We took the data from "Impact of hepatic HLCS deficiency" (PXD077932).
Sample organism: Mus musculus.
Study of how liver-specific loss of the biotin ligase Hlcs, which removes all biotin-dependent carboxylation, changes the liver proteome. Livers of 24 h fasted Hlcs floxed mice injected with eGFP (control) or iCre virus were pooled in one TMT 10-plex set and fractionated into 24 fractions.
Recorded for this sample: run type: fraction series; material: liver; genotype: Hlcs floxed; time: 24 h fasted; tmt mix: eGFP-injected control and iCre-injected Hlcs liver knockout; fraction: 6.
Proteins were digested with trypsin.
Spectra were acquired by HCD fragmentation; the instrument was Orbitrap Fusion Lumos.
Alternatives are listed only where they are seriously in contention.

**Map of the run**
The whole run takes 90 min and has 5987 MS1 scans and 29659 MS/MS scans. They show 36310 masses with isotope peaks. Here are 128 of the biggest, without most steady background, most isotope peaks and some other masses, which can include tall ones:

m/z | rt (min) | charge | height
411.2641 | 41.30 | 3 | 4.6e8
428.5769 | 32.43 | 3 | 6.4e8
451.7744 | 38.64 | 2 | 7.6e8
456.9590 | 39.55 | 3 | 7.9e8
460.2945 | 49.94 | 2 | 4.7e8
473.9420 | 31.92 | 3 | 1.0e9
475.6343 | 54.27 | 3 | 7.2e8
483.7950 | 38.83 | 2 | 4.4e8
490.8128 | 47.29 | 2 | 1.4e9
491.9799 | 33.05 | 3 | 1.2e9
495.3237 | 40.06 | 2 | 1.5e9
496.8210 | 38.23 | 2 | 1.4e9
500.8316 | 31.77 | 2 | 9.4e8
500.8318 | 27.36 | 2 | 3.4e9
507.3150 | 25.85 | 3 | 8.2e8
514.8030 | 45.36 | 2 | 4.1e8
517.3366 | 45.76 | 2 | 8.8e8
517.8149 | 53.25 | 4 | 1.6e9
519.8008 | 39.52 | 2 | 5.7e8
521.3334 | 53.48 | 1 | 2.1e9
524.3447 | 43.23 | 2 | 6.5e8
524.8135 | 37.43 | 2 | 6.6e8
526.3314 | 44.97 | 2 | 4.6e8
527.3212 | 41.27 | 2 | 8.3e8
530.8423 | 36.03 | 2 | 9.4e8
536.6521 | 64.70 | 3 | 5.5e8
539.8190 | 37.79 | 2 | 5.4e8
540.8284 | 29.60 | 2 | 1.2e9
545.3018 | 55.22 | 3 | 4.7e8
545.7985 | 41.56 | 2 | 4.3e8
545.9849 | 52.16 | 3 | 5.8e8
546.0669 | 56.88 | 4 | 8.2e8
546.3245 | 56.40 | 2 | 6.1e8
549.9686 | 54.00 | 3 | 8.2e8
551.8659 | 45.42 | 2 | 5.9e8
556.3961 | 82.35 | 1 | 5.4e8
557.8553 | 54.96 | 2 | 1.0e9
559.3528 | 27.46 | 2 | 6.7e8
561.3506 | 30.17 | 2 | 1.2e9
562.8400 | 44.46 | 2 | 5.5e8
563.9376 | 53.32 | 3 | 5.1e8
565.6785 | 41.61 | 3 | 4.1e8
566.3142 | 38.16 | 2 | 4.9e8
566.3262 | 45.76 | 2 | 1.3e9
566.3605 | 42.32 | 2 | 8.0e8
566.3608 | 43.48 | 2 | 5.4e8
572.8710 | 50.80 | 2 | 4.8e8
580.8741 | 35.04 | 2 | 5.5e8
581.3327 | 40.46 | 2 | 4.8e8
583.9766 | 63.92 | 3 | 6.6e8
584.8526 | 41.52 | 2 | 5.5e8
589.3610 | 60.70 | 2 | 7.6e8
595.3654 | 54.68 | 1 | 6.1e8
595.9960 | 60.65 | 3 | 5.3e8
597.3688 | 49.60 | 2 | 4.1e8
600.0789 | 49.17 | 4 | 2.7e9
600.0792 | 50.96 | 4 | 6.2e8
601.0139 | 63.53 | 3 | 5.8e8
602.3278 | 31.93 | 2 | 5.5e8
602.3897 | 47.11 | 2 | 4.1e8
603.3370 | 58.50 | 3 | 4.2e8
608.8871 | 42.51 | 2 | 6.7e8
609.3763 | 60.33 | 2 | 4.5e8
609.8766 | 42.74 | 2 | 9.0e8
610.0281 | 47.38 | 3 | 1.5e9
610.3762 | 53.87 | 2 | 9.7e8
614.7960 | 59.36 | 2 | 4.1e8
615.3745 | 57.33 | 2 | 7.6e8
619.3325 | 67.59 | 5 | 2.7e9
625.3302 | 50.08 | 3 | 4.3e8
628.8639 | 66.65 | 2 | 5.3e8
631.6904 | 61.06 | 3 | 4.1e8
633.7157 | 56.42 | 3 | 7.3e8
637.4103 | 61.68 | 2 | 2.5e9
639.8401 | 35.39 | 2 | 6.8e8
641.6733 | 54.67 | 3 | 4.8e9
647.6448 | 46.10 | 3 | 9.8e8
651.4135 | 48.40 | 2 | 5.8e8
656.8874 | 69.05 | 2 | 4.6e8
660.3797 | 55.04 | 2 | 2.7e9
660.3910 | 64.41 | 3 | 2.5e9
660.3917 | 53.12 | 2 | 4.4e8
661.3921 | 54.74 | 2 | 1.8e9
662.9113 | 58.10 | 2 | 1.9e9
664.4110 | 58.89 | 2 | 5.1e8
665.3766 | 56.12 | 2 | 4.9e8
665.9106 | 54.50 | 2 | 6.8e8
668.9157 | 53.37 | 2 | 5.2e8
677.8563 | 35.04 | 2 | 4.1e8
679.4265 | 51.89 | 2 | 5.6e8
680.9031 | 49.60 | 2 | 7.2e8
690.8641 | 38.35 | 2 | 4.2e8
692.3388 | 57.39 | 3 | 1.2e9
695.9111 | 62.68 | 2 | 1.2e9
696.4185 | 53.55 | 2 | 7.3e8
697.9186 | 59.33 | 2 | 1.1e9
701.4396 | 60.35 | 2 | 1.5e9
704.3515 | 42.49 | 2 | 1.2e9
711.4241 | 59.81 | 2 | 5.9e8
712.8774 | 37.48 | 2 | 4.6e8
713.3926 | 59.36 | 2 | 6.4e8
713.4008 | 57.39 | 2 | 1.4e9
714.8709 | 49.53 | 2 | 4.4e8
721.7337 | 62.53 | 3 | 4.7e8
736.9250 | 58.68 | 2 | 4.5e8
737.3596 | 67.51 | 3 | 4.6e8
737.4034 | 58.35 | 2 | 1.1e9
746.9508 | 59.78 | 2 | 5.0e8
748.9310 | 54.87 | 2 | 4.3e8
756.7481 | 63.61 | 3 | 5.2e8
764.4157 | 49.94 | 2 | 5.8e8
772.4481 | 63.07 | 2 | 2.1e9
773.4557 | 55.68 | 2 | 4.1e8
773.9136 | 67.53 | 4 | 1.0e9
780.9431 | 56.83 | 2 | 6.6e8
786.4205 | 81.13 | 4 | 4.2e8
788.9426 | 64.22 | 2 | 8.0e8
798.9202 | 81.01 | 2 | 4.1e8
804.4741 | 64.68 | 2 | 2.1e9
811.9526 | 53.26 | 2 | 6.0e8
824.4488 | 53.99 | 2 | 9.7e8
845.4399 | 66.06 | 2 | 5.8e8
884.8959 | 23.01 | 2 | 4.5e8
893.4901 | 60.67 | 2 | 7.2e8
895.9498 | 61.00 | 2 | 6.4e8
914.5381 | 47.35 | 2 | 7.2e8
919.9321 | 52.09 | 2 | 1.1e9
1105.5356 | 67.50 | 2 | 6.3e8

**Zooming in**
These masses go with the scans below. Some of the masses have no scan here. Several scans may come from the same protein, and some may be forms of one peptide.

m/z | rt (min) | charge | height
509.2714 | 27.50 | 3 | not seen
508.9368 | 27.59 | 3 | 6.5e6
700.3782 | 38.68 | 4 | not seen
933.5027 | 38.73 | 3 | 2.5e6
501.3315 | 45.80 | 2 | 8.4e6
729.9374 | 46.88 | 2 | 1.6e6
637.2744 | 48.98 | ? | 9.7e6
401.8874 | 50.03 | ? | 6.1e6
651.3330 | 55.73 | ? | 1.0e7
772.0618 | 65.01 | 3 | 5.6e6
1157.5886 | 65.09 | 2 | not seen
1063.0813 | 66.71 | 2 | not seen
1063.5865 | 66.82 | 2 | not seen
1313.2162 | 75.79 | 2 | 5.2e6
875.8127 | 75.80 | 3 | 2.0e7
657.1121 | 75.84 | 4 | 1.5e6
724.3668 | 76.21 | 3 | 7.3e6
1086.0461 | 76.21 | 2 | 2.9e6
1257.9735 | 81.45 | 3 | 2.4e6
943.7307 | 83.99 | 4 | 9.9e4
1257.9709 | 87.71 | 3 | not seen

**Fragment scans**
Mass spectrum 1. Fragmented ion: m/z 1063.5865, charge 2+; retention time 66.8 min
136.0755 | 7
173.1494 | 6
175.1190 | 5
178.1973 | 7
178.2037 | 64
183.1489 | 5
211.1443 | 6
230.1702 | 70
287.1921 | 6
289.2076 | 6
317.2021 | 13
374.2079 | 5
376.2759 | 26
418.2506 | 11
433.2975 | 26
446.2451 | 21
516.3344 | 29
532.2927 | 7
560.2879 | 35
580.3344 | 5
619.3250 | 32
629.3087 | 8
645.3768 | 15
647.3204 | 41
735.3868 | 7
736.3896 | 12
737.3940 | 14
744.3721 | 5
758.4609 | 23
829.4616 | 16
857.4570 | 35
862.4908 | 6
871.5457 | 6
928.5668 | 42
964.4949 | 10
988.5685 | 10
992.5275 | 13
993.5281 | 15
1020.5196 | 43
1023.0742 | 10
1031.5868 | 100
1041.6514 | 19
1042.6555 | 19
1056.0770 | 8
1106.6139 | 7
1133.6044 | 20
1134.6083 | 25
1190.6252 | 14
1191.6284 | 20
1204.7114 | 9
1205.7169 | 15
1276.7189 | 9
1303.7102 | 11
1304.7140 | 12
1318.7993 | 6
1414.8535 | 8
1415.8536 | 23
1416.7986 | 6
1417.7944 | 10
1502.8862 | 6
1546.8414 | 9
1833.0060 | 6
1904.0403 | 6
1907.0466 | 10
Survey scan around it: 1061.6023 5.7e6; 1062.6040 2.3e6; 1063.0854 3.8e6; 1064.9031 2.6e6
Rank 1: [TMT6plex]-SENSPLYIGILEM[Oxidation]GK[TMT6plex] as its M+1 isotope (confidence 0.99)
Protein: Solute carrier organic anion transporter family member 1A1 (Slco1a1, Q9QXZ6)
Identified fragments: imm(Y) at 136.0755, tag ion at 230.1702, a1 at 289.2076, b1 at 317.2021, internal PLY at 374.2079, y1 at 376.2759, a2 at 418.2506, y2 at 433.2975, b2 at 446.2451, y3-CH4SO at 516.3344, a3 at 532.2927, b3 at 560.2879, y3 at 580.3344, a4 at 619.3250, b4-H2O at 629.3087, y4-CH4SO at 645.3768, b4 at 647.3204, b5 at 744.3721, y5-CH4SO at 758.4609, a6 at 829.4616, b6 at 857.4570, y6-CH4SO at 871.5457, y7-CH4SO at 928.5668, a7 at 992.5275, a7 M+1 at 993.5281, b7 at 1020.5196, y8-CH4SO at 1041.6514, y8-CH4SO M+1 at 1042.6555, b8 at 1133.6044, b8 M+1 at 1134.6083, b9 at 1190.6252, b9 M+1 at 1191.6284, y9-CH4SO at 1204.7114, y9-CH4SO M+1 at 1205.7169, b10 at 1303.7102, b10 M+1 at 1304.7140, y11-CH4SO at 1414.8535, y11-CH4SO M+1 at 1415.8536, b11 at 1416.7986, b11 M+1 at 1417.7944

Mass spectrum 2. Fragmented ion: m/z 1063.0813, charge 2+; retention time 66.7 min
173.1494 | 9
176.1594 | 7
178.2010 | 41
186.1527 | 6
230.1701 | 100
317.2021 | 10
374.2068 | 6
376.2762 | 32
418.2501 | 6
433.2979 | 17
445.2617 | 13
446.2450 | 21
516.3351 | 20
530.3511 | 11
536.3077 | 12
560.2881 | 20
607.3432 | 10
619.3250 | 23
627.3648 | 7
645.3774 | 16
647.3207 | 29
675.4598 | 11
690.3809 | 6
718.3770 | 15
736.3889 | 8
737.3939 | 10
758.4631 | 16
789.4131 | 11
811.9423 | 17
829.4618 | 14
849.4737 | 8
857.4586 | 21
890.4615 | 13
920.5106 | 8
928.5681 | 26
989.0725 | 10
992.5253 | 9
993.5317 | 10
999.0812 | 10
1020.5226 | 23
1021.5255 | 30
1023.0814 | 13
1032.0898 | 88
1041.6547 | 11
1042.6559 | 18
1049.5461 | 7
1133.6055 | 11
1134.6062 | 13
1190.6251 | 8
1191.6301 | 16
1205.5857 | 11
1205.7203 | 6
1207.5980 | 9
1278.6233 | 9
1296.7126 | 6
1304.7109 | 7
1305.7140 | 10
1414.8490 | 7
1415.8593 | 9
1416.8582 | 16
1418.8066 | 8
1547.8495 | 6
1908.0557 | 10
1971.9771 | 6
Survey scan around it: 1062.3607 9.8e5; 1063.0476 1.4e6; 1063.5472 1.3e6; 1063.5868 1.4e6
Rank 1: [TMT6plex]-SENSPLYIGILEM[Oxidation]GK[TMT6plex] (confidence 0.99)
Protein: Solute carrier organic anion transporter family member 1A1 (Slco1a1, Q9QXZ6)
Identified fragments: tag ion at 230.1701, b1 at 317.2021, internal PLY at 374.2068, y1 at 376.2762, a2 at 418.2501, y2 at 433.2979, b2 at 446.2450, y3-CH4SO at 516.3351, b3 at 560.2881, a4 at 619.3250, y4-CH4SO at 645.3774, b4 at 647.3207, y5-CH4SO at 758.4631, a6 at 829.4618, b6 at 857.4586, y7-CH4SO at 928.5681, a7 at 992.5253, a7 M+1 at 993.5317, b7 at 1020.5226, y8-CH4SO at 1041.6547, b8 at 1133.6055, b8 M+1 at 1134.6062, b9 at 1190.6251, y11-CH4SO at 1414.8490, y11-CH4SO M+1 at 1415.8593
Further peaks fit a co-eluting peptide: [TMT6plex]-TNLC[Carbamidomethyl]ATWEALEAC[Carbamidomethyl]K[TMT6plex] [z=2] - b2 at 445.2617, y2 at 536.3077, y3 at 607.3432, b4 at 718.3770, y4 at 736.3889, b5 at 789.4131, y5 at 849.4737, b6 at 890.4615, y6 at 920.5106, y7 at 1049.5461, b8 at 1205.5857

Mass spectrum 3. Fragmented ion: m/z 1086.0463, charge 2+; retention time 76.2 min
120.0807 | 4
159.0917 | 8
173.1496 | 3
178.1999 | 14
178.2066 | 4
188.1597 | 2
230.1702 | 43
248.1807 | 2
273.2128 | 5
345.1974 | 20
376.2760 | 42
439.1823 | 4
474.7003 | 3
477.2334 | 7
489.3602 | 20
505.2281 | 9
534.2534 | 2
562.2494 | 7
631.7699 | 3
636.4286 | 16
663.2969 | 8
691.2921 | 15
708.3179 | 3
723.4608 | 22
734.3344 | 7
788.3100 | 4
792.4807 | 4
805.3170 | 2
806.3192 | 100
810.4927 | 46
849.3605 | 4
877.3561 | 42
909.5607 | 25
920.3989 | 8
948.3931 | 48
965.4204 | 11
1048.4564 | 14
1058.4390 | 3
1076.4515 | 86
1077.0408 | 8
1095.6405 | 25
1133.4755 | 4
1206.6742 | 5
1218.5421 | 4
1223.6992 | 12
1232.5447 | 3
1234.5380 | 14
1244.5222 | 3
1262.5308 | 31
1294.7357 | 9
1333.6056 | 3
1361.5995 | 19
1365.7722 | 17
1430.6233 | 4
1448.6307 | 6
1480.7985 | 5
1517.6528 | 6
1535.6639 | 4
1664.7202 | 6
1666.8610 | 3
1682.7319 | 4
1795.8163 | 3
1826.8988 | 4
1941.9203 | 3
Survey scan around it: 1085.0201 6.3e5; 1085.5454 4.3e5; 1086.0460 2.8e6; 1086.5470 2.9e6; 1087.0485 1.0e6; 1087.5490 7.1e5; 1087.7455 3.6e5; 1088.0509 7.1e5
Rank 1: [TMT6plex]-DC[Carbamidomethyl]GEDAAQWVSSFLK[TMT6plex] (confidence 0.99)
Protein: Mitochondrial amidoxime-reducing component 1 (Mtarc1, Q9CW42)
Identified fragments: imm(F) at 120.0807, imm(W) at 159.0917, tag ion at 230.1702, b1 at 345.1974, y1 at 376.2760, a2 at 477.2334, y2 at 489.3602, b2 at 505.2281, a3 at 534.2534, b3 at 562.2494, y3 at 636.4286, a4 at 663.2969, b4 at 691.2921, y4 at 723.4608, b5-H2O at 788.3100, y5-H2O at 792.4807, b5 at 806.3192, y5 at 810.4927, a6 at 849.3605, b6 at 877.3561, y6 at 909.5607, a7 at 920.3989, b7 at 948.3931, a8 at 1048.4564, b8-H2O at 1058.4390, b8 at 1076.4515, parent-H2O 2+ at 1077.0408, y7 at 1095.6405, y8-NH3 at 1206.6742, y8 at 1223.6992, a9 at 1234.5380, b9-H2O at 1244.5222, b9 at 1262.5308, y9 at 1294.7357, a10 at 1333.6056, b10 at 1361.5995, y10 at 1365.7722, b11-H2O at 1430.6233, b11 at 1448.6307, y11 at 1480.7985, b12-H2O at 1517.6528, b12 at 1535.6639, b13-H2O at 1664.7202, y13 at 1666.8610, b13 at 1682.7319, b14 at 1795.8163, y14 at 1826.8988

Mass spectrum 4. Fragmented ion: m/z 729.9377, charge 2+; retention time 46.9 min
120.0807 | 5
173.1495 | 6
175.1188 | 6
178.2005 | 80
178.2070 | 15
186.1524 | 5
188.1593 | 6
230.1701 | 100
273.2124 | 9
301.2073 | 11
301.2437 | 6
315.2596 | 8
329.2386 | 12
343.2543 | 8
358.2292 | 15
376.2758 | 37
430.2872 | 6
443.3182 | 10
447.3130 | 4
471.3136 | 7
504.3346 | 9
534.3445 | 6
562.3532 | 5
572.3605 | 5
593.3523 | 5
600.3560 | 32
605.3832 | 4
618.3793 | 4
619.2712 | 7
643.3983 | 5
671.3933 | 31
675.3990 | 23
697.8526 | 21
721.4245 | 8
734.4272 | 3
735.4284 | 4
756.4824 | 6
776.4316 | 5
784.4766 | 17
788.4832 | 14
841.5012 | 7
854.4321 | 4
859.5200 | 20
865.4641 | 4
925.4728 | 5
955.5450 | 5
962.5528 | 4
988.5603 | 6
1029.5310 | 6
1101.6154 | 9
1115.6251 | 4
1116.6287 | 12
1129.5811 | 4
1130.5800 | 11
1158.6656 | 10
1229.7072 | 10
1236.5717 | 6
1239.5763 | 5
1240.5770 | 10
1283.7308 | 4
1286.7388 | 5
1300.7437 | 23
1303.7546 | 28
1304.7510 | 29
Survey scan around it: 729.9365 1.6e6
Rank 1: [TMT6plex]-AGLEAIGNQK[TMT6plex] (confidence 0.99)
Protein: SPARC-like protein 1 (Sparcl1, P70663)
Identified fragments: tag ion at 230.1701, a1 at 273.2124, b1 at 301.2073, b2 at 358.2292, y1 at 376.2758, a3 at 443.3182, b3 at 471.3136, y2 at 504.3346, a4 at 572.3605, b4 at 600.3560, y3 at 618.3793, a5 at 643.3983, b5 at 671.3933, y4 at 675.3990, parent-NH3 2+ at 721.4245, a6 at 756.4824, b6 at 784.4766, y5 at 788.4832, b7 at 841.5012, y6 at 859.5200, b8 at 955.5450, y7 at 988.5603, y9 at 1158.6656

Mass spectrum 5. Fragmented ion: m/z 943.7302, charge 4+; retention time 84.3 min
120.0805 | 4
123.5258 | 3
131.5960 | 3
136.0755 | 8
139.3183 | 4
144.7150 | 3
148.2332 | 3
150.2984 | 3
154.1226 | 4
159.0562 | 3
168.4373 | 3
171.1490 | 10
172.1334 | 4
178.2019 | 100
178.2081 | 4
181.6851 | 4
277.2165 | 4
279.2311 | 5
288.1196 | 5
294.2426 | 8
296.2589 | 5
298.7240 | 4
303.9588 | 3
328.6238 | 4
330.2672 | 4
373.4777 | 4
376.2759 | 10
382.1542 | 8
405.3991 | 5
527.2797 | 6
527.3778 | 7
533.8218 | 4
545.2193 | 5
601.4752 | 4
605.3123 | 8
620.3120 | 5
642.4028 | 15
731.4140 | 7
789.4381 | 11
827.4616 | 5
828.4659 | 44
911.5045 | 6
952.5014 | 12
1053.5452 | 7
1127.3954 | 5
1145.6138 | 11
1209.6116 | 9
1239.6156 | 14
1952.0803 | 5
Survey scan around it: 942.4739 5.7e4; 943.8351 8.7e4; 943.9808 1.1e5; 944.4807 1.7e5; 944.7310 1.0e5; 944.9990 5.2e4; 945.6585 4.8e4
Rank 1: [TMT6plex]-AIIDM[Oxidation]YTEGVADLEIMILYYPHM[Oxidation]PPEEK[TMT6plex] (confidence 0.90)
Protein: Glutathione S-transferase A3 (Gsta3, P30115)
Identified fragments: imm(Y) at 136.0755, internal TEG at 288.1196, y1 at 376.2759, internal PHM[Oxidation] at 382.1542, b3 at 527.3778, internal YPHM[Oxidation] at 545.2193, y8 2+ at 605.3123, b4 at 642.4028, y4 at 731.4140, b5 at 789.4381, y5 at 828.4659, y6-CH4SO at 911.5045, b6 at 952.5014, b7 at 1053.5452, y8-CH4SO at 1145.6138, y8 at 1209.6116, b9 at 1239.6156

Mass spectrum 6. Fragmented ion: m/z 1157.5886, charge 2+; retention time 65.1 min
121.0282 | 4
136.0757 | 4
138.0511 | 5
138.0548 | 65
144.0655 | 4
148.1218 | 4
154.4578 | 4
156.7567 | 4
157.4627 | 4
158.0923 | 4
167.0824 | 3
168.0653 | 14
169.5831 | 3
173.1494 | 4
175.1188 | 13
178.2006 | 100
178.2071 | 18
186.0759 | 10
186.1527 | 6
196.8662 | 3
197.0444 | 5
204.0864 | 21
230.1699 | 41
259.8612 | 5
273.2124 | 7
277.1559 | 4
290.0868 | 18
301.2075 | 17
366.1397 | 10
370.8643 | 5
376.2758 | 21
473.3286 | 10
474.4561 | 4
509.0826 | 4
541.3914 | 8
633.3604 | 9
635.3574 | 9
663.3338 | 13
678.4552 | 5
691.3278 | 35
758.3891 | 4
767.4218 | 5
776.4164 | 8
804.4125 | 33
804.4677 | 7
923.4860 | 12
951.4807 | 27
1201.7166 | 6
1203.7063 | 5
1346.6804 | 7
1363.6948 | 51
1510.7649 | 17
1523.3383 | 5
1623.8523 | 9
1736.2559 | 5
Rank 1: [TMT6plex]-ATC[Carbamidomethyl]ELFPNQSFLASGSSIR (confidence 0.90)
Protein: Septin-10 (Septin10, Q8C650)
Identified fragments: y1-NH3 at 158.0923, y1 at 175.1188, tag ion at 230.1699, a1 at 273.2124, b1 at 301.2075, a4 at 663.3338, b4 at 691.3278, a5 at 776.4164, b5 at 804.4125, a6 at 923.4860, b6 at 951.4807, y13-NH3 at 1346.6804, y13 at 1363.6948, y14 at 1510.7649, y15 at 1623.8523

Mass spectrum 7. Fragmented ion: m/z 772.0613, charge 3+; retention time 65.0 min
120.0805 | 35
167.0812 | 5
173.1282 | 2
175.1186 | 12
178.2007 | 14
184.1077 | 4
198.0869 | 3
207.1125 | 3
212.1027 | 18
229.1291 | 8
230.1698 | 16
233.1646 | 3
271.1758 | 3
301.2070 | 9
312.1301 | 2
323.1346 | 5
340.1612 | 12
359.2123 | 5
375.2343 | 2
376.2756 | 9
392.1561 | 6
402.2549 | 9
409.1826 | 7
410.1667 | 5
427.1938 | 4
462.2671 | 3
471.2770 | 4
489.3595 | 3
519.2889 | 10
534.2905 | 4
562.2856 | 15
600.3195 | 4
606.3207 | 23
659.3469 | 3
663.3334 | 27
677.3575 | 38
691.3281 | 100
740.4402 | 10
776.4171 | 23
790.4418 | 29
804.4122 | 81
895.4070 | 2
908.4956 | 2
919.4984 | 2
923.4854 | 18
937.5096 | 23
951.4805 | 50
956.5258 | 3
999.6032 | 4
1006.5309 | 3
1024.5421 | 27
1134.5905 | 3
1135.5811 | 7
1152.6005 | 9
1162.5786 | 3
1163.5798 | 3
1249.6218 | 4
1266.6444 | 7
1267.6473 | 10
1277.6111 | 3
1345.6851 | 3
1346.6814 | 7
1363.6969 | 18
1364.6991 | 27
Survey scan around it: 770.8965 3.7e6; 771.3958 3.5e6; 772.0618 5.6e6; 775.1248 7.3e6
The same neutral mass as scan 6, at another charge and at about the same time. Recurring here: scan 6's b1, b4, b5, b6, y1 and y13.
Rank 1: [TMT6plex]-ATC[Carbamidomethyl]ELFPNQSFLASGSSIR (confidence 0.99)
Protein: Septin-10 (Septin10, Q8C650)
Identified fragments: imm(F) at 120.0805, y1 at 175.1186, internal PN-CO at 184.1077, internal PN at 212.1027, tag ion at 230.1698, y2-NH3 at 271.1758, b1 at 301.2070, internal PNQ at 340.1612, y3 at 375.2343, b2 at 402.2549, internal PNQS at 427.1938, y4 at 462.2671, y5 at 519.2889, a3 at 534.2905, b3 at 562.2856, y6 at 606.3207, y7-H2O at 659.3469, a4 at 663.3334, y7 at 677.3575, b4 at 691.3281, a5 at 776.4171, y8 at 790.4418, b5 at 804.4122, y9-H2O at 919.4984, a6 at 923.4854, y9 at 937.5096, b6 at 951.4805, y10-H2O at 1006.5309, y10 at 1024.5421, y11-H2O at 1134.5905, y11-NH3 at 1135.5811, y11 at 1152.6005, b8 at 1162.5786, b8 M+1 at 1163.5798, y12-NH3 at 1249.6218, y12 at 1266.6444, y12 M+1 at 1267.6473, y13-H2O at 1345.6851, y13-NH3 at 1346.6814, y13 at 1363.6969, y13 M+1 at 1364.6991

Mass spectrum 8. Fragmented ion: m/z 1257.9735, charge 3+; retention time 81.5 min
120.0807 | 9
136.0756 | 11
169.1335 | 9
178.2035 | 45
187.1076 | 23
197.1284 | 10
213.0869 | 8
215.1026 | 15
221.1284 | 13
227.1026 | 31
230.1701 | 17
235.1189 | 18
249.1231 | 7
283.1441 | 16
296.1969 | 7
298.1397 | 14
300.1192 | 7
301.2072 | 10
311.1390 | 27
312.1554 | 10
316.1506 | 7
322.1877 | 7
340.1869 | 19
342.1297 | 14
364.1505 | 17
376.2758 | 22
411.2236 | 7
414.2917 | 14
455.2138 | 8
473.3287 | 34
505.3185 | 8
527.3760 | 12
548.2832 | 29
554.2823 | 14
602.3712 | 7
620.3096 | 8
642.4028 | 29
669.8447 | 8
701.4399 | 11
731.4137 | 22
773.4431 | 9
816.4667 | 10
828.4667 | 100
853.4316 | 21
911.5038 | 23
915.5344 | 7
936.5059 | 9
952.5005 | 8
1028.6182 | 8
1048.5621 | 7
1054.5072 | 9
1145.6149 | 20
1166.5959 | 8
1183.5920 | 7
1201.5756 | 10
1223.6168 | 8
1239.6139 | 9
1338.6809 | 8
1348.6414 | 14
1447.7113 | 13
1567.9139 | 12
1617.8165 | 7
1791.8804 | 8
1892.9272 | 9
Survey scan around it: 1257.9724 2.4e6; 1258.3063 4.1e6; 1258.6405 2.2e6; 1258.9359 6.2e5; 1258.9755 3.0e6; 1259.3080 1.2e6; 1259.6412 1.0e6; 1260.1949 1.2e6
Rank 1: [TMT6plex]-AIIDM[Oxidation]YTEGVADLEIMILYYPHM[Oxidation]PPEEK[TMT6plex] (confidence 0.50) / [TMT6plex]-AIIDM[Oxidation]YTEGVADLEIM[Oxidation]ILYYPHMPPEEK[TMT6plex] (confidence 0.20) / [TMT6plex]-AIIDMYTEGVADLEIM[Oxidation]ILYYPHM[Oxidation]PPEEK[TMT6plex] (confidence 0.20)
Protein: Glutathione S-transferase A3 (Gsta3, P30115)
Identified fragments under the best match: imm(Y) at 136.0756, tag ion at 230.1701, b1 at 301.2072, y1 at 376.2758, b2 at 414.2917, y2 at 505.3185, b3 at 527.3760, b4 at 642.4028, y4 at 731.4137, y5 at 828.4667, y6-CH4SO at 911.5038, b6 at 952.5005, y7-CH4SO at 1048.5621, y8-CH4SO at 1145.6149, b9 at 1239.6139, b10 at 1338.6809

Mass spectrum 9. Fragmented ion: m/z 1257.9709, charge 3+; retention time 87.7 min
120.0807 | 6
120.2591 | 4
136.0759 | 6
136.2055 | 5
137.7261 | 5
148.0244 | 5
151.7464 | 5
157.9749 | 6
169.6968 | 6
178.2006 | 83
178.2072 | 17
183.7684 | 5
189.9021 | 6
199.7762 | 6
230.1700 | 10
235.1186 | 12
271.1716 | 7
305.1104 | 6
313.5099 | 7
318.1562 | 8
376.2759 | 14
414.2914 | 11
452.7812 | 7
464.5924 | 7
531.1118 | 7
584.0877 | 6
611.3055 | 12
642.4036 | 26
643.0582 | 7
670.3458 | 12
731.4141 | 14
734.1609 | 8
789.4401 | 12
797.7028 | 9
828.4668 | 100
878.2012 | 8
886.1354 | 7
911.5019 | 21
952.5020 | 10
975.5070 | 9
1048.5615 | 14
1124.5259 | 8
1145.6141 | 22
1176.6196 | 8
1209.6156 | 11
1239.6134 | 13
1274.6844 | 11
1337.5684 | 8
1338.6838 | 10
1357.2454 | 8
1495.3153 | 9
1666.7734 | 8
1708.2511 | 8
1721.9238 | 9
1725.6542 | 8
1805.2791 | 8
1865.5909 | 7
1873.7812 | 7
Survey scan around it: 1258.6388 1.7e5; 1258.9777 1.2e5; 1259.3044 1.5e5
The same neutral mass as scan 5, at another charge, but 3 min later. The peaks in common include scan 5's b4, b5, b6, b9, y1, y4, y5 and y8.
Rank 1: [TMT6plex]-AIIDM[Oxidation]YTEGVADLEIMILYYPHM[Oxidation]PPEEK[TMT6plex] (confidence 0.90)
Protein: Glutathione S-transferase A3 (Gsta3, P30115)
Identified fragments: imm(Y) at 136.0759, tag ion at 230.1700, y1 at 376.2759, b2 at 414.2914, b4 at 642.4036, y4 at 731.4141, b5 at 789.4401, y5 at 828.4668, y6-CH4SO at 911.5019, b6 at 952.5020, y6 at 975.5070, y7-CH4SO at 1048.5615, y8-CH4SO at 1145.6141, y8 at 1209.6156, b9 at 1239.6134, b10-CH4SO at 1274.6844, b10 at 1338.6838

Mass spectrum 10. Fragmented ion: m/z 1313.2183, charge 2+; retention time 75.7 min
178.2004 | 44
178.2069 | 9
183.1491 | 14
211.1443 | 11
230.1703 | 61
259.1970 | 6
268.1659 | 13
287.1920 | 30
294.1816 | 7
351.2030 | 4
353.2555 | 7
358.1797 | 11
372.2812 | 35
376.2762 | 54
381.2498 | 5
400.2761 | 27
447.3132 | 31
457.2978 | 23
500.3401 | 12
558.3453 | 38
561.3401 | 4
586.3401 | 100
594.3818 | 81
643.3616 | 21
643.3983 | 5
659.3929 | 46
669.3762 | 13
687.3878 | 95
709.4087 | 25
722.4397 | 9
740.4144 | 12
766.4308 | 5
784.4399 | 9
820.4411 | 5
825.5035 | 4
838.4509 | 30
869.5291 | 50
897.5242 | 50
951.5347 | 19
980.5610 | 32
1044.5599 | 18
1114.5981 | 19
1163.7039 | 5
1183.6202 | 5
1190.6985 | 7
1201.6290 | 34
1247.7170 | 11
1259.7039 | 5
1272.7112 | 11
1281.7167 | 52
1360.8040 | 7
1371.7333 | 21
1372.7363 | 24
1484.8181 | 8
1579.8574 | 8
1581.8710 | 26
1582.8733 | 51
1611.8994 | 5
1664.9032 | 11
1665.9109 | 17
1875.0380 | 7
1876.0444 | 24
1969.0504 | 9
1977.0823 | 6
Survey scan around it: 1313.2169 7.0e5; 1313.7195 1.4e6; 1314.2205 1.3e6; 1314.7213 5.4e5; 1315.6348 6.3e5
Rank 1: [TMT6plex]-GIGETPIM[Oxidation]PLGISYIEDFAK[TMT6plex] (confidence 0.99)
Protein: Solute carrier organic anion transporter family member 1A1 (Slco1a1, Q9QXZ6) (or a close relative)
Identified fragments: internal PI-CO at 183.1491, internal PI at 211.1443, tag ion at 230.1703, a1 at 259.1970, internal PLG at 268.1659, b1 at 287.1920, internal PIM[Oxidation] at 358.1797, a2 at 372.2812, y1 at 376.2762, internal PLGI at 381.2498, b2 at 400.2761, y2 at 447.3132, b3 at 457.2978, a4 at 558.3453, b4 at 586.3401, y3 at 594.3818, a5 at 659.3929, b5-H2O at 669.3762, b5 at 687.3878, y4 at 709.4087, b6-H2O at 766.4308, b6 at 784.4399, y5-H2O at 820.4411, y5 at 838.4509, a7 at 869.5291, b7 at 897.5242, y6 at 951.5347, b8-CH4SO at 980.5610, b8 at 1044.5599, y7 at 1114.5981, y8-H2O at 1183.6202, b10-CH4SO at 1190.6985, y8 at 1201.6290, b11-CH4SO at 1247.7170, b12-CH4SO at 1360.8040, y10 at 1371.7333, y10 M+1 at 1372.7363, y11 at 1484.8181, y12 at 1581.8710, y13-CH4SO at 1664.9032, y13-CH4SO M+1 at 1665.9109, y15-CH4SO at 1875.0380

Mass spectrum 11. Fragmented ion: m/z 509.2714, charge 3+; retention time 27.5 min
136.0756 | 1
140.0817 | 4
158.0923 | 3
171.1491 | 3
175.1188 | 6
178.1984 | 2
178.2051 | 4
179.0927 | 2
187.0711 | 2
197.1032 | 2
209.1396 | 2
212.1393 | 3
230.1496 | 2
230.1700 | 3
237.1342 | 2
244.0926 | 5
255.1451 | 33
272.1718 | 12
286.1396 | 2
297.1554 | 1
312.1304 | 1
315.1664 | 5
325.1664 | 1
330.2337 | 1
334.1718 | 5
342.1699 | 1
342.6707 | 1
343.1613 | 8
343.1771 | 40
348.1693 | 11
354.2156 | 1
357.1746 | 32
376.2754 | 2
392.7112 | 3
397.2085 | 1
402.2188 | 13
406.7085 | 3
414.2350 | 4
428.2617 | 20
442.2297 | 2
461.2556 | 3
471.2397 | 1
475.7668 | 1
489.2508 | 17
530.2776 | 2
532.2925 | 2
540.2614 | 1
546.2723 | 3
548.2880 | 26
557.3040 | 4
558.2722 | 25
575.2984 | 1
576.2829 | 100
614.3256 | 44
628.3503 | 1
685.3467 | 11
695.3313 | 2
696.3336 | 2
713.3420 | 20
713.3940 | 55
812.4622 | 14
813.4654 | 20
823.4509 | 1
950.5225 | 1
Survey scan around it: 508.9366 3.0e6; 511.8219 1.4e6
Rank 1: [TMT6plex]-GDSSHVVGEGVPR as its M+1 isotope (confidence 0.99)
Protein: Biogenesis of lysosome-related organelles complex 1 subunit 4 (Bloc1s4, Q8VED2)
Identified fragments: y1-NH3 at 158.0923, y1 at 175.1188, internal GE at 187.0711, internal HV-CO at 209.1396, tag ion at 230.1700, internal HV at 237.1342, internal GEG at 244.0926, y2-NH3 at 255.1451, y2 at 272.1718, internal VGE at 286.1396, internal SSH at 312.1304, internal VGEG at 343.1613, b5-H2O 2+ at 348.1693, y3-NH3 at 354.2156, b5 2+ at 357.1746, b2 at 402.2188, b6 2+ at 406.7085, y4 at 428.2617, a3 at 461.2556, b3-H2O at 471.2397, b3 at 489.2508, a4 at 548.2880, y5 at 557.3040, b4-H2O at 558.2722, b4 at 576.2829, y6 at 614.3256, a5 at 685.3467, b5-H2O at 695.3313, b5-H2O M+1 at 696.3336, b5 at 713.3420, y7 at 713.3940, y8 at 812.4622, y8 M+1 at 813.4654

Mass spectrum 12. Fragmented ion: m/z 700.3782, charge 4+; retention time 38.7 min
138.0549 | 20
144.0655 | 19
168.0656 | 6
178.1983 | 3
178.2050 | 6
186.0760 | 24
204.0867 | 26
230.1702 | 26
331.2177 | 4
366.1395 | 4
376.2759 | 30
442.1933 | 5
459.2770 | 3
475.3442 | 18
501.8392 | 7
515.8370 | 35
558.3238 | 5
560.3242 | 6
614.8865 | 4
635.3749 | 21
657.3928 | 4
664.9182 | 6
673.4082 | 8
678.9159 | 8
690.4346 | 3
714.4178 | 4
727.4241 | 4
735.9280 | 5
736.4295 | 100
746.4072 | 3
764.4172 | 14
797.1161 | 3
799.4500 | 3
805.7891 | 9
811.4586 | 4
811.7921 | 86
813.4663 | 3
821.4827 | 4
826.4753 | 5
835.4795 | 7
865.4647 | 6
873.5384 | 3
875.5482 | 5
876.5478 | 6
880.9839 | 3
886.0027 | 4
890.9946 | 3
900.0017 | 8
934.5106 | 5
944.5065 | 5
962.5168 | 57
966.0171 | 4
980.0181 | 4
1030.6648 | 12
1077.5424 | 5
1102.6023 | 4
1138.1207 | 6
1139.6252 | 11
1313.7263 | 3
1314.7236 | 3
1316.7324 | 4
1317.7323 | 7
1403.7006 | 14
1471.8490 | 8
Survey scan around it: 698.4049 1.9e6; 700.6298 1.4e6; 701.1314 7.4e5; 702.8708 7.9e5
Rank 1: [TMT6plex]-TQTLK[TMT6plex]PTQDPTEC[Carbamidomethyl]VK[TMT6plex] and O-linked sugar of composition HexNAc1Hex1 (+365.132 Da), position not fixed by the fragments (confidence 0.90)
Protein: Solute carrier organic anion transporter family member 1A1 (Slco1a1, Q9QXZ6) (or a close relative)
Identified fragments: HexNAc fragment oxonium at 138.0549, HexNAc fragment oxonium at 144.0655, HexNAc-2H2O oxonium at 168.0656, HexNAc-H2O oxonium at 186.0760, HexNAc oxonium at 204.0867, tag ion at 230.1702, b1 at 331.2177, HexHexNAc oxonium at 366.1395, y1 at 376.2759, internal PTQD at 442.1933, b2 at 459.2770, y2 at 475.3442, b5 2+ at 515.8370, b3 at 560.3242, b7 2+ at 614.8865, y3 at 635.3749, b4 at 673.4082, b8 2+ at 678.9159, b9-H2O 2+ at 727.4241, b9 2+ at 736.4295, y4-H2O at 746.4072, y4 at 764.4172, Y0 3+ at 811.7921, b11-H2O 2+ at 826.4753, b11 2+ at 835.4795, y5 at 865.4647, y11 2+ at 880.9839, b12-H2O 2+ at 890.9946, b12 2+ at 900.0017, y6-H2O at 944.5065, y6 at 962.5168, b13 2+ at 980.0181, b5 at 1030.6648, y7 at 1077.5424, y10 at 1403.7006, b9 at 1471.8490

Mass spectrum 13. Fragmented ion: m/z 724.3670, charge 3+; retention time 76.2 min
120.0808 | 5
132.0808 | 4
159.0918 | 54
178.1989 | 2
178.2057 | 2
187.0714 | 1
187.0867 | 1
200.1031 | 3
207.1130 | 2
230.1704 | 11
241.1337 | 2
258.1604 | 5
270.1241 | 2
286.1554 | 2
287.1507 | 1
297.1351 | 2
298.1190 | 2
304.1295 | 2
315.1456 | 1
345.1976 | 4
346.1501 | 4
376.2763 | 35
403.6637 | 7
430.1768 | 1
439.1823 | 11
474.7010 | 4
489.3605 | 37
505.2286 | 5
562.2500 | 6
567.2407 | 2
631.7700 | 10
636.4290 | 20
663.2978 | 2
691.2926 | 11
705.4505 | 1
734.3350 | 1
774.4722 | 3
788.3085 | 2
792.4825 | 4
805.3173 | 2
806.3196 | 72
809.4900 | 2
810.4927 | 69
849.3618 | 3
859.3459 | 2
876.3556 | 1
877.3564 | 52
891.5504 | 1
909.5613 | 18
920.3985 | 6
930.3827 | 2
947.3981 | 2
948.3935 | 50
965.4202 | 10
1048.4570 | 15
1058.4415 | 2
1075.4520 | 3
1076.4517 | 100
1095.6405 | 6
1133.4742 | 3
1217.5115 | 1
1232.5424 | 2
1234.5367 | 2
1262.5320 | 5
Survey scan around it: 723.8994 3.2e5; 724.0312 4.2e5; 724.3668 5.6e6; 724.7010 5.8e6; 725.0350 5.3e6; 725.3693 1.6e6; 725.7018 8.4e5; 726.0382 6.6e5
The same neutral mass as scan 3, at another charge and at about the same time. The peaks in common include scan 3's b8, b9, y1, y2, y3, y5, y6 and y7.
Rank 1: [TMT6plex]-DC[Carbamidomethyl]GEDAAQWVSSFLK[TMT6plex] (confidence 0.99)
Protein: Mitochondrial amidoxime-reducing component 1 (Mtarc1, Q9CW42)
Identified fragments: imm(F) at 120.0808, imm(W) at 159.0918, internal GE at 187.0714, internal AQ at 200.1031, tag ion at 230.1704, internal WV-CO at 258.1604, internal WV at 286.1554, internal QW-CO at 287.1507, internal QW at 315.1456, b1 at 345.1976, y1 at 376.2763, y2 at 489.3605, b2 at 505.2286, b3 at 562.2500, y3 at 636.4290, a4 at 663.2978, b4 at 691.2926, y4-H2O at 705.4505, b5-H2O at 788.3085, y5-H2O at 792.4825, b5 at 806.3196, y5 at 810.4927, a6 at 849.3618, b6-H2O at 859.3459, b6 at 877.3564, y6-H2O at 891.5504, y6 at 909.5613, a7 at 920.3985, b7-H2O at 930.3827, b7 at 948.3935, a8 at 1048.4570, b8-H2O at 1058.4415, b8 at 1076.4517, y7 at 1095.6405, a9 at 1234.5367, b9 at 1262.5320

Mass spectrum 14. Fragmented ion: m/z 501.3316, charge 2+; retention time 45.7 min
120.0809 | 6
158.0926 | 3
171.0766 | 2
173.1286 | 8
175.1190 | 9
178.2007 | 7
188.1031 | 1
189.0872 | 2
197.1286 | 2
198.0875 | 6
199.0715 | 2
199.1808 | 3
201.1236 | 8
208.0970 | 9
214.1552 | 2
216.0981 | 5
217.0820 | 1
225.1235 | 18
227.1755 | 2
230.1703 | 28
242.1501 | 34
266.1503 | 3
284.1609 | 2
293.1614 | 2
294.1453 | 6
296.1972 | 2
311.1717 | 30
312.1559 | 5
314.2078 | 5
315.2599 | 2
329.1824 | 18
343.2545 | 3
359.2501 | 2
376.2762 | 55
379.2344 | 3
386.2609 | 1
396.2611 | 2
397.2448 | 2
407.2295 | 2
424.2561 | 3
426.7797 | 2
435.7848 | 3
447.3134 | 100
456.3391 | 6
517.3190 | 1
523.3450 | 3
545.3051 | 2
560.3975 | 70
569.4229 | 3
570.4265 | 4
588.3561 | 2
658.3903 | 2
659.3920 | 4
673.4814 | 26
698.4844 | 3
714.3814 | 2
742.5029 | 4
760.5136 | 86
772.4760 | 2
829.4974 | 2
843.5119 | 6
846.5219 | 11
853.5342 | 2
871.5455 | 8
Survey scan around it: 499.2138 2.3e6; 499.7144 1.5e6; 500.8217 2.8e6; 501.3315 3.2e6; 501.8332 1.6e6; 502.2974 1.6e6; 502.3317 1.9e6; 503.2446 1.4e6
Rank 1: LQSLLAK[TMT6plex] (confidence 0.99)
Protein: Cytoplasmic dynein 1 light intermediate chain 1 (Dync1li1, Q8R1Q8)
Identified fragments: internal SL-CO at 173.1286, internal QS-CO at 188.1031, internal QS-H2O at 198.0875, internal LL-CO at 199.1808, internal SL at 201.1236, a2 at 214.1552, internal QS at 216.0981, b2-NH3 at 225.1235, internal LL at 227.1755, tag ion at 230.1703, b2 at 242.1501, internal SLL-H2O at 296.1972, b3-H2O at 311.1717, b3-NH3 at 312.1559, internal SLL at 314.2078, b3 at 329.1824, y1-NH3 at 359.2501, y1 at 376.2762, b4-H2O at 424.2561, y6-H2O 2+ at 435.7848, y2 at 447.3134, y3 at 560.3975, y4 at 673.4814, y5-H2O at 742.5029, y5 at 760.5136, y6-NH3 at 871.5455

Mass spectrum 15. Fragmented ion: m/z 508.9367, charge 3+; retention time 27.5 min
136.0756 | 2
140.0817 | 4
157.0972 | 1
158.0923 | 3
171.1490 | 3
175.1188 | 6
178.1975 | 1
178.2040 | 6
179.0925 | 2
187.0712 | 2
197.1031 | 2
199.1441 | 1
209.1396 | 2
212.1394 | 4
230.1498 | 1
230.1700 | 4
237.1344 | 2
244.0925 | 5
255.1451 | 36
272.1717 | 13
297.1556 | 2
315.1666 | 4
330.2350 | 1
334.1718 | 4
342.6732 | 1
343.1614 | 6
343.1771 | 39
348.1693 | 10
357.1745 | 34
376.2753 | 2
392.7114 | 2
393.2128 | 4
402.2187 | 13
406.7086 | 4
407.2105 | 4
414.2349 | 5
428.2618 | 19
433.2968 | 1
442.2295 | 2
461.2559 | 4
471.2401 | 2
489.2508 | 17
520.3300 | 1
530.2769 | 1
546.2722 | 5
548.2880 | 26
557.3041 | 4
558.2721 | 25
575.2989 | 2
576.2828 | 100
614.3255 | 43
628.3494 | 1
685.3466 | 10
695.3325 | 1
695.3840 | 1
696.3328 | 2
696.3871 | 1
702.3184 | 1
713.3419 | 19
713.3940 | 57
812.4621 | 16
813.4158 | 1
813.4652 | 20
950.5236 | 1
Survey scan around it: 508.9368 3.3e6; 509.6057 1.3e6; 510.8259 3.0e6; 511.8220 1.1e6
Rank 1: [TMT6plex]-GDSSHVVGEGVPR (confidence 0.99)
Protein: Biogenesis of lysosome-related organelles complex 1 subunit 4 (Bloc1s4, Q8VED2)
Identified fragments: internal VG at 157.0972, y1-NH3 at 158.0923, internal VV-CO at 171.1490, y1 at 175.1188, internal GE at 187.0712, internal VV at 199.1441, internal HV-CO at 209.1396, tag ion at 230.1700, internal HV at 237.1344, internal GEG at 244.0925, y2-NH3 at 255.1451, y2 at 272.1717, internal VGEG at 343.1614, b5-H2O 2+ at 348.1693, b5 2+ at 357.1745, b2 at 402.2187, b6 2+ at 406.7086, b6 2+ M+1 at 407.2105, y4 at 428.2618, a3 at 461.2559, b3-H2O at 471.2401, b3 at 489.2508, a4 at 548.2880, y5 at 557.3041, b4-H2O at 558.2721, b4 at 576.2828, y6 at 614.3255, a5 at 685.3466, b5-H2O at 695.3325, y7-H2O at 695.3840, b5 at 713.3419, y7 at 713.3940, y8 at 812.4621

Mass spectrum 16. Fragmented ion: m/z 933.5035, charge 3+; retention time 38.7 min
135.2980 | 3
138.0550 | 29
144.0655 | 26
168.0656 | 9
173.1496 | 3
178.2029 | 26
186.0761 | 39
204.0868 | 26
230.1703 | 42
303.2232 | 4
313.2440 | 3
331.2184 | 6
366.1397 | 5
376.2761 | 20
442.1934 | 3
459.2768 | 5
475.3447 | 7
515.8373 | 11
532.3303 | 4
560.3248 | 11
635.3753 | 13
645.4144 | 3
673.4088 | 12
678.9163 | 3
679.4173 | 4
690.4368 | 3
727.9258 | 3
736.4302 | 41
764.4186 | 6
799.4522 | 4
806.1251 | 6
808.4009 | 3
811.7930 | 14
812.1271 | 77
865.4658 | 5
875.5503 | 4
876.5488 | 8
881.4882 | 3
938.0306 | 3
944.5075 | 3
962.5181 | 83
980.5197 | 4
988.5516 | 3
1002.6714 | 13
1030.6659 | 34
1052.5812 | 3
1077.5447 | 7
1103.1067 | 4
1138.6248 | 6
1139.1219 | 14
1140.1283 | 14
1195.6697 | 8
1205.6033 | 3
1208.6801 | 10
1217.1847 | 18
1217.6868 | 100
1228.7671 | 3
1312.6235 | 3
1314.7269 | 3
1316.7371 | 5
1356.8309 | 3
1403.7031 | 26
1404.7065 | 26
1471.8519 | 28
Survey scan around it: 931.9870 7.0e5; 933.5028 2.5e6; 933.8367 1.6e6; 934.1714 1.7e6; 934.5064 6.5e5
Rank 1: [TMT6plex]-TQTLK[TMT6plex]PTQDPTEC[Carbamidomethyl]VK[TMT6plex] with O-linked sugar of composition HexNAc1Hex1 (+365.132 Da); the site is not settled (confidence 0.90)
Protein: Solute carrier organic anion transporter family member 1A1 (Slco1a1, Q9QXZ6) (or a close relative)
Identified fragments: HexNAc fragment oxonium at 138.0550, HexNAc fragment oxonium at 144.0655, HexNAc-2H2O oxonium at 168.0656, HexNAc-H2O oxonium at 186.0761, HexNAc oxonium at 204.0868, tag ion at 230.1703, a1 at 303.2232, b1 at 331.2184, HexHexNAc oxonium at 366.1397, y1 at 376.2761, internal PTQD at 442.1934, b2 at 459.2768, y2 at 475.3447, b5 2+ at 515.8373, a3 at 532.3303, b3 at 560.3248, y3 at 635.3753, a4 at 645.4144, b4 at 673.4088, b8 2+ at 678.9163, b8 2+ M+1 at 679.4173, b9 2+ at 736.4302, y4 at 764.4186, Y0 3+ at 811.7930, y5 at 865.4658, y6-H2O at 944.5075, y6 at 962.5181, a5 at 1002.6714, b5 at 1030.6659, y7 at 1077.5447, y8 at 1205.6033, Y0 2+ at 1217.1847, b7 at 1228.7671, b8 at 1356.8309, y10 at 1403.7031, y10 M+1 at 1404.7065, b9 at 1471.8519

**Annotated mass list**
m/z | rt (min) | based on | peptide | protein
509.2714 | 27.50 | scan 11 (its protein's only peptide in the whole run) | [TMT6plex]-GDSSHVVGEGVPR as its M+1 isotope | Bloc1s4 (rests on one peptide)
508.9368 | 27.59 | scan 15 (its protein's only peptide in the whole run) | [TMT6plex]-GDSSHVVGEGVPR | Bloc1s4 (rests on one peptide)
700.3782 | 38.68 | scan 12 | [TMT6plex]-TQTLK[TMT6plex]PTQDPTEC[Carbamidomethyl]VK[TMT6plex] plus O-linked sugar of composition HexNAc1Hex1 (+365.132 Da), site not determined | Slco1a1 (or a close relative)
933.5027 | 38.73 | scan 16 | [TMT6plex]-TQTLK[TMT6plex]PTQDPTEC[Carbamidomethyl]VK[TMT6plex] and O-linked sugar of composition HexNAc1Hex1 (+365.132 Da), position not fixed by the fragments | Slco1a1 (or a close relative)
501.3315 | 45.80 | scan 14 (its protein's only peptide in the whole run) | LQSLLAK[TMT6plex] | Dync1li1 (rests on one peptide)
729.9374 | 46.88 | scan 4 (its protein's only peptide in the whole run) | [TMT6plex]-AGLEAIGNQK[TMT6plex] | Sparcl1 (rests on one peptide)
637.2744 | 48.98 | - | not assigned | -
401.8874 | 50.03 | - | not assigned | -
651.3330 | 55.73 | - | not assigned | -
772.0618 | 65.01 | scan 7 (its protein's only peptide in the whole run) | [TMT6plex]-ATC[Carbamidomethyl]ELFPNQSFLASGSSIR | Septin10 (rests on one peptide)
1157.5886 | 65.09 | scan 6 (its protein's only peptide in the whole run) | [TMT6plex]-ATC[Carbamidomethyl]ELFPNQSFLASGSSIR | Septin10 (rests on one peptide)
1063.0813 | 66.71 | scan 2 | [TMT6plex]-SENSPLYIGILEM[Oxidation]GK[TMT6plex] | Slco1a1
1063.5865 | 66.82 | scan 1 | [TMT6plex]-SENSPLYIGILEM[Oxidation]GK[TMT6plex] as its M+1 isotope | Slco1a1
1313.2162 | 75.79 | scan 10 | [TMT6plex]-GIGETPIM[Oxidation]PLGISYIEDFAK[TMT6plex] | Slco1a1 (or a close relative)
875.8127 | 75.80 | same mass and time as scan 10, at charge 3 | [TMT6plex]-GIGETPIM[Oxidation]PLGISYIEDFAK[TMT6plex] | Slco1a1 (or a close relative)
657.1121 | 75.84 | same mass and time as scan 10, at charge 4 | [TMT6plex]-GIGETPIM[Oxidation]PLGISYIEDFAK[TMT6plex] | Slco1a1 (or a close relative)
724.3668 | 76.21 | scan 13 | [TMT6plex]-DC[Carbamidomethyl]GEDAAQWVSSFLK[TMT6plex] | Mtarc1
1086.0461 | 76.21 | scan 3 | [TMT6plex]-DC[Carbamidomethyl]GEDAAQWVSSFLK[TMT6plex] | Mtarc1
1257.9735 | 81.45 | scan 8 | [TMT6plex]-AIIDM[Oxidation]YTEGVADLEIMILYYPHM[Oxidation]PPEEK[TMT6plex] (site uncertain) | Gsta3
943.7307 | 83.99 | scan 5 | [TMT6plex]-AIIDM[Oxidation]YTEGVADLEIMILYYPHM[Oxidation]PPEEK[TMT6plex] | Gsta3
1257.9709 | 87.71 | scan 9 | [TMT6plex]-AIIDM[Oxidation]YTEGVADLEIMILYYPHM[Oxidation]PPEEK[TMT6plex] | Gsta3

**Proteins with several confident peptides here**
- Scans 1, 2, 10, 12 and 16: 3 peptides of Solute carrier organic anion transporter family member 1A1 (Slco1a1, Q9QXZ6). These scans cover residues 137-151 and 169-203 of its 670 residues. 2 of the peptides could also come from a close relative.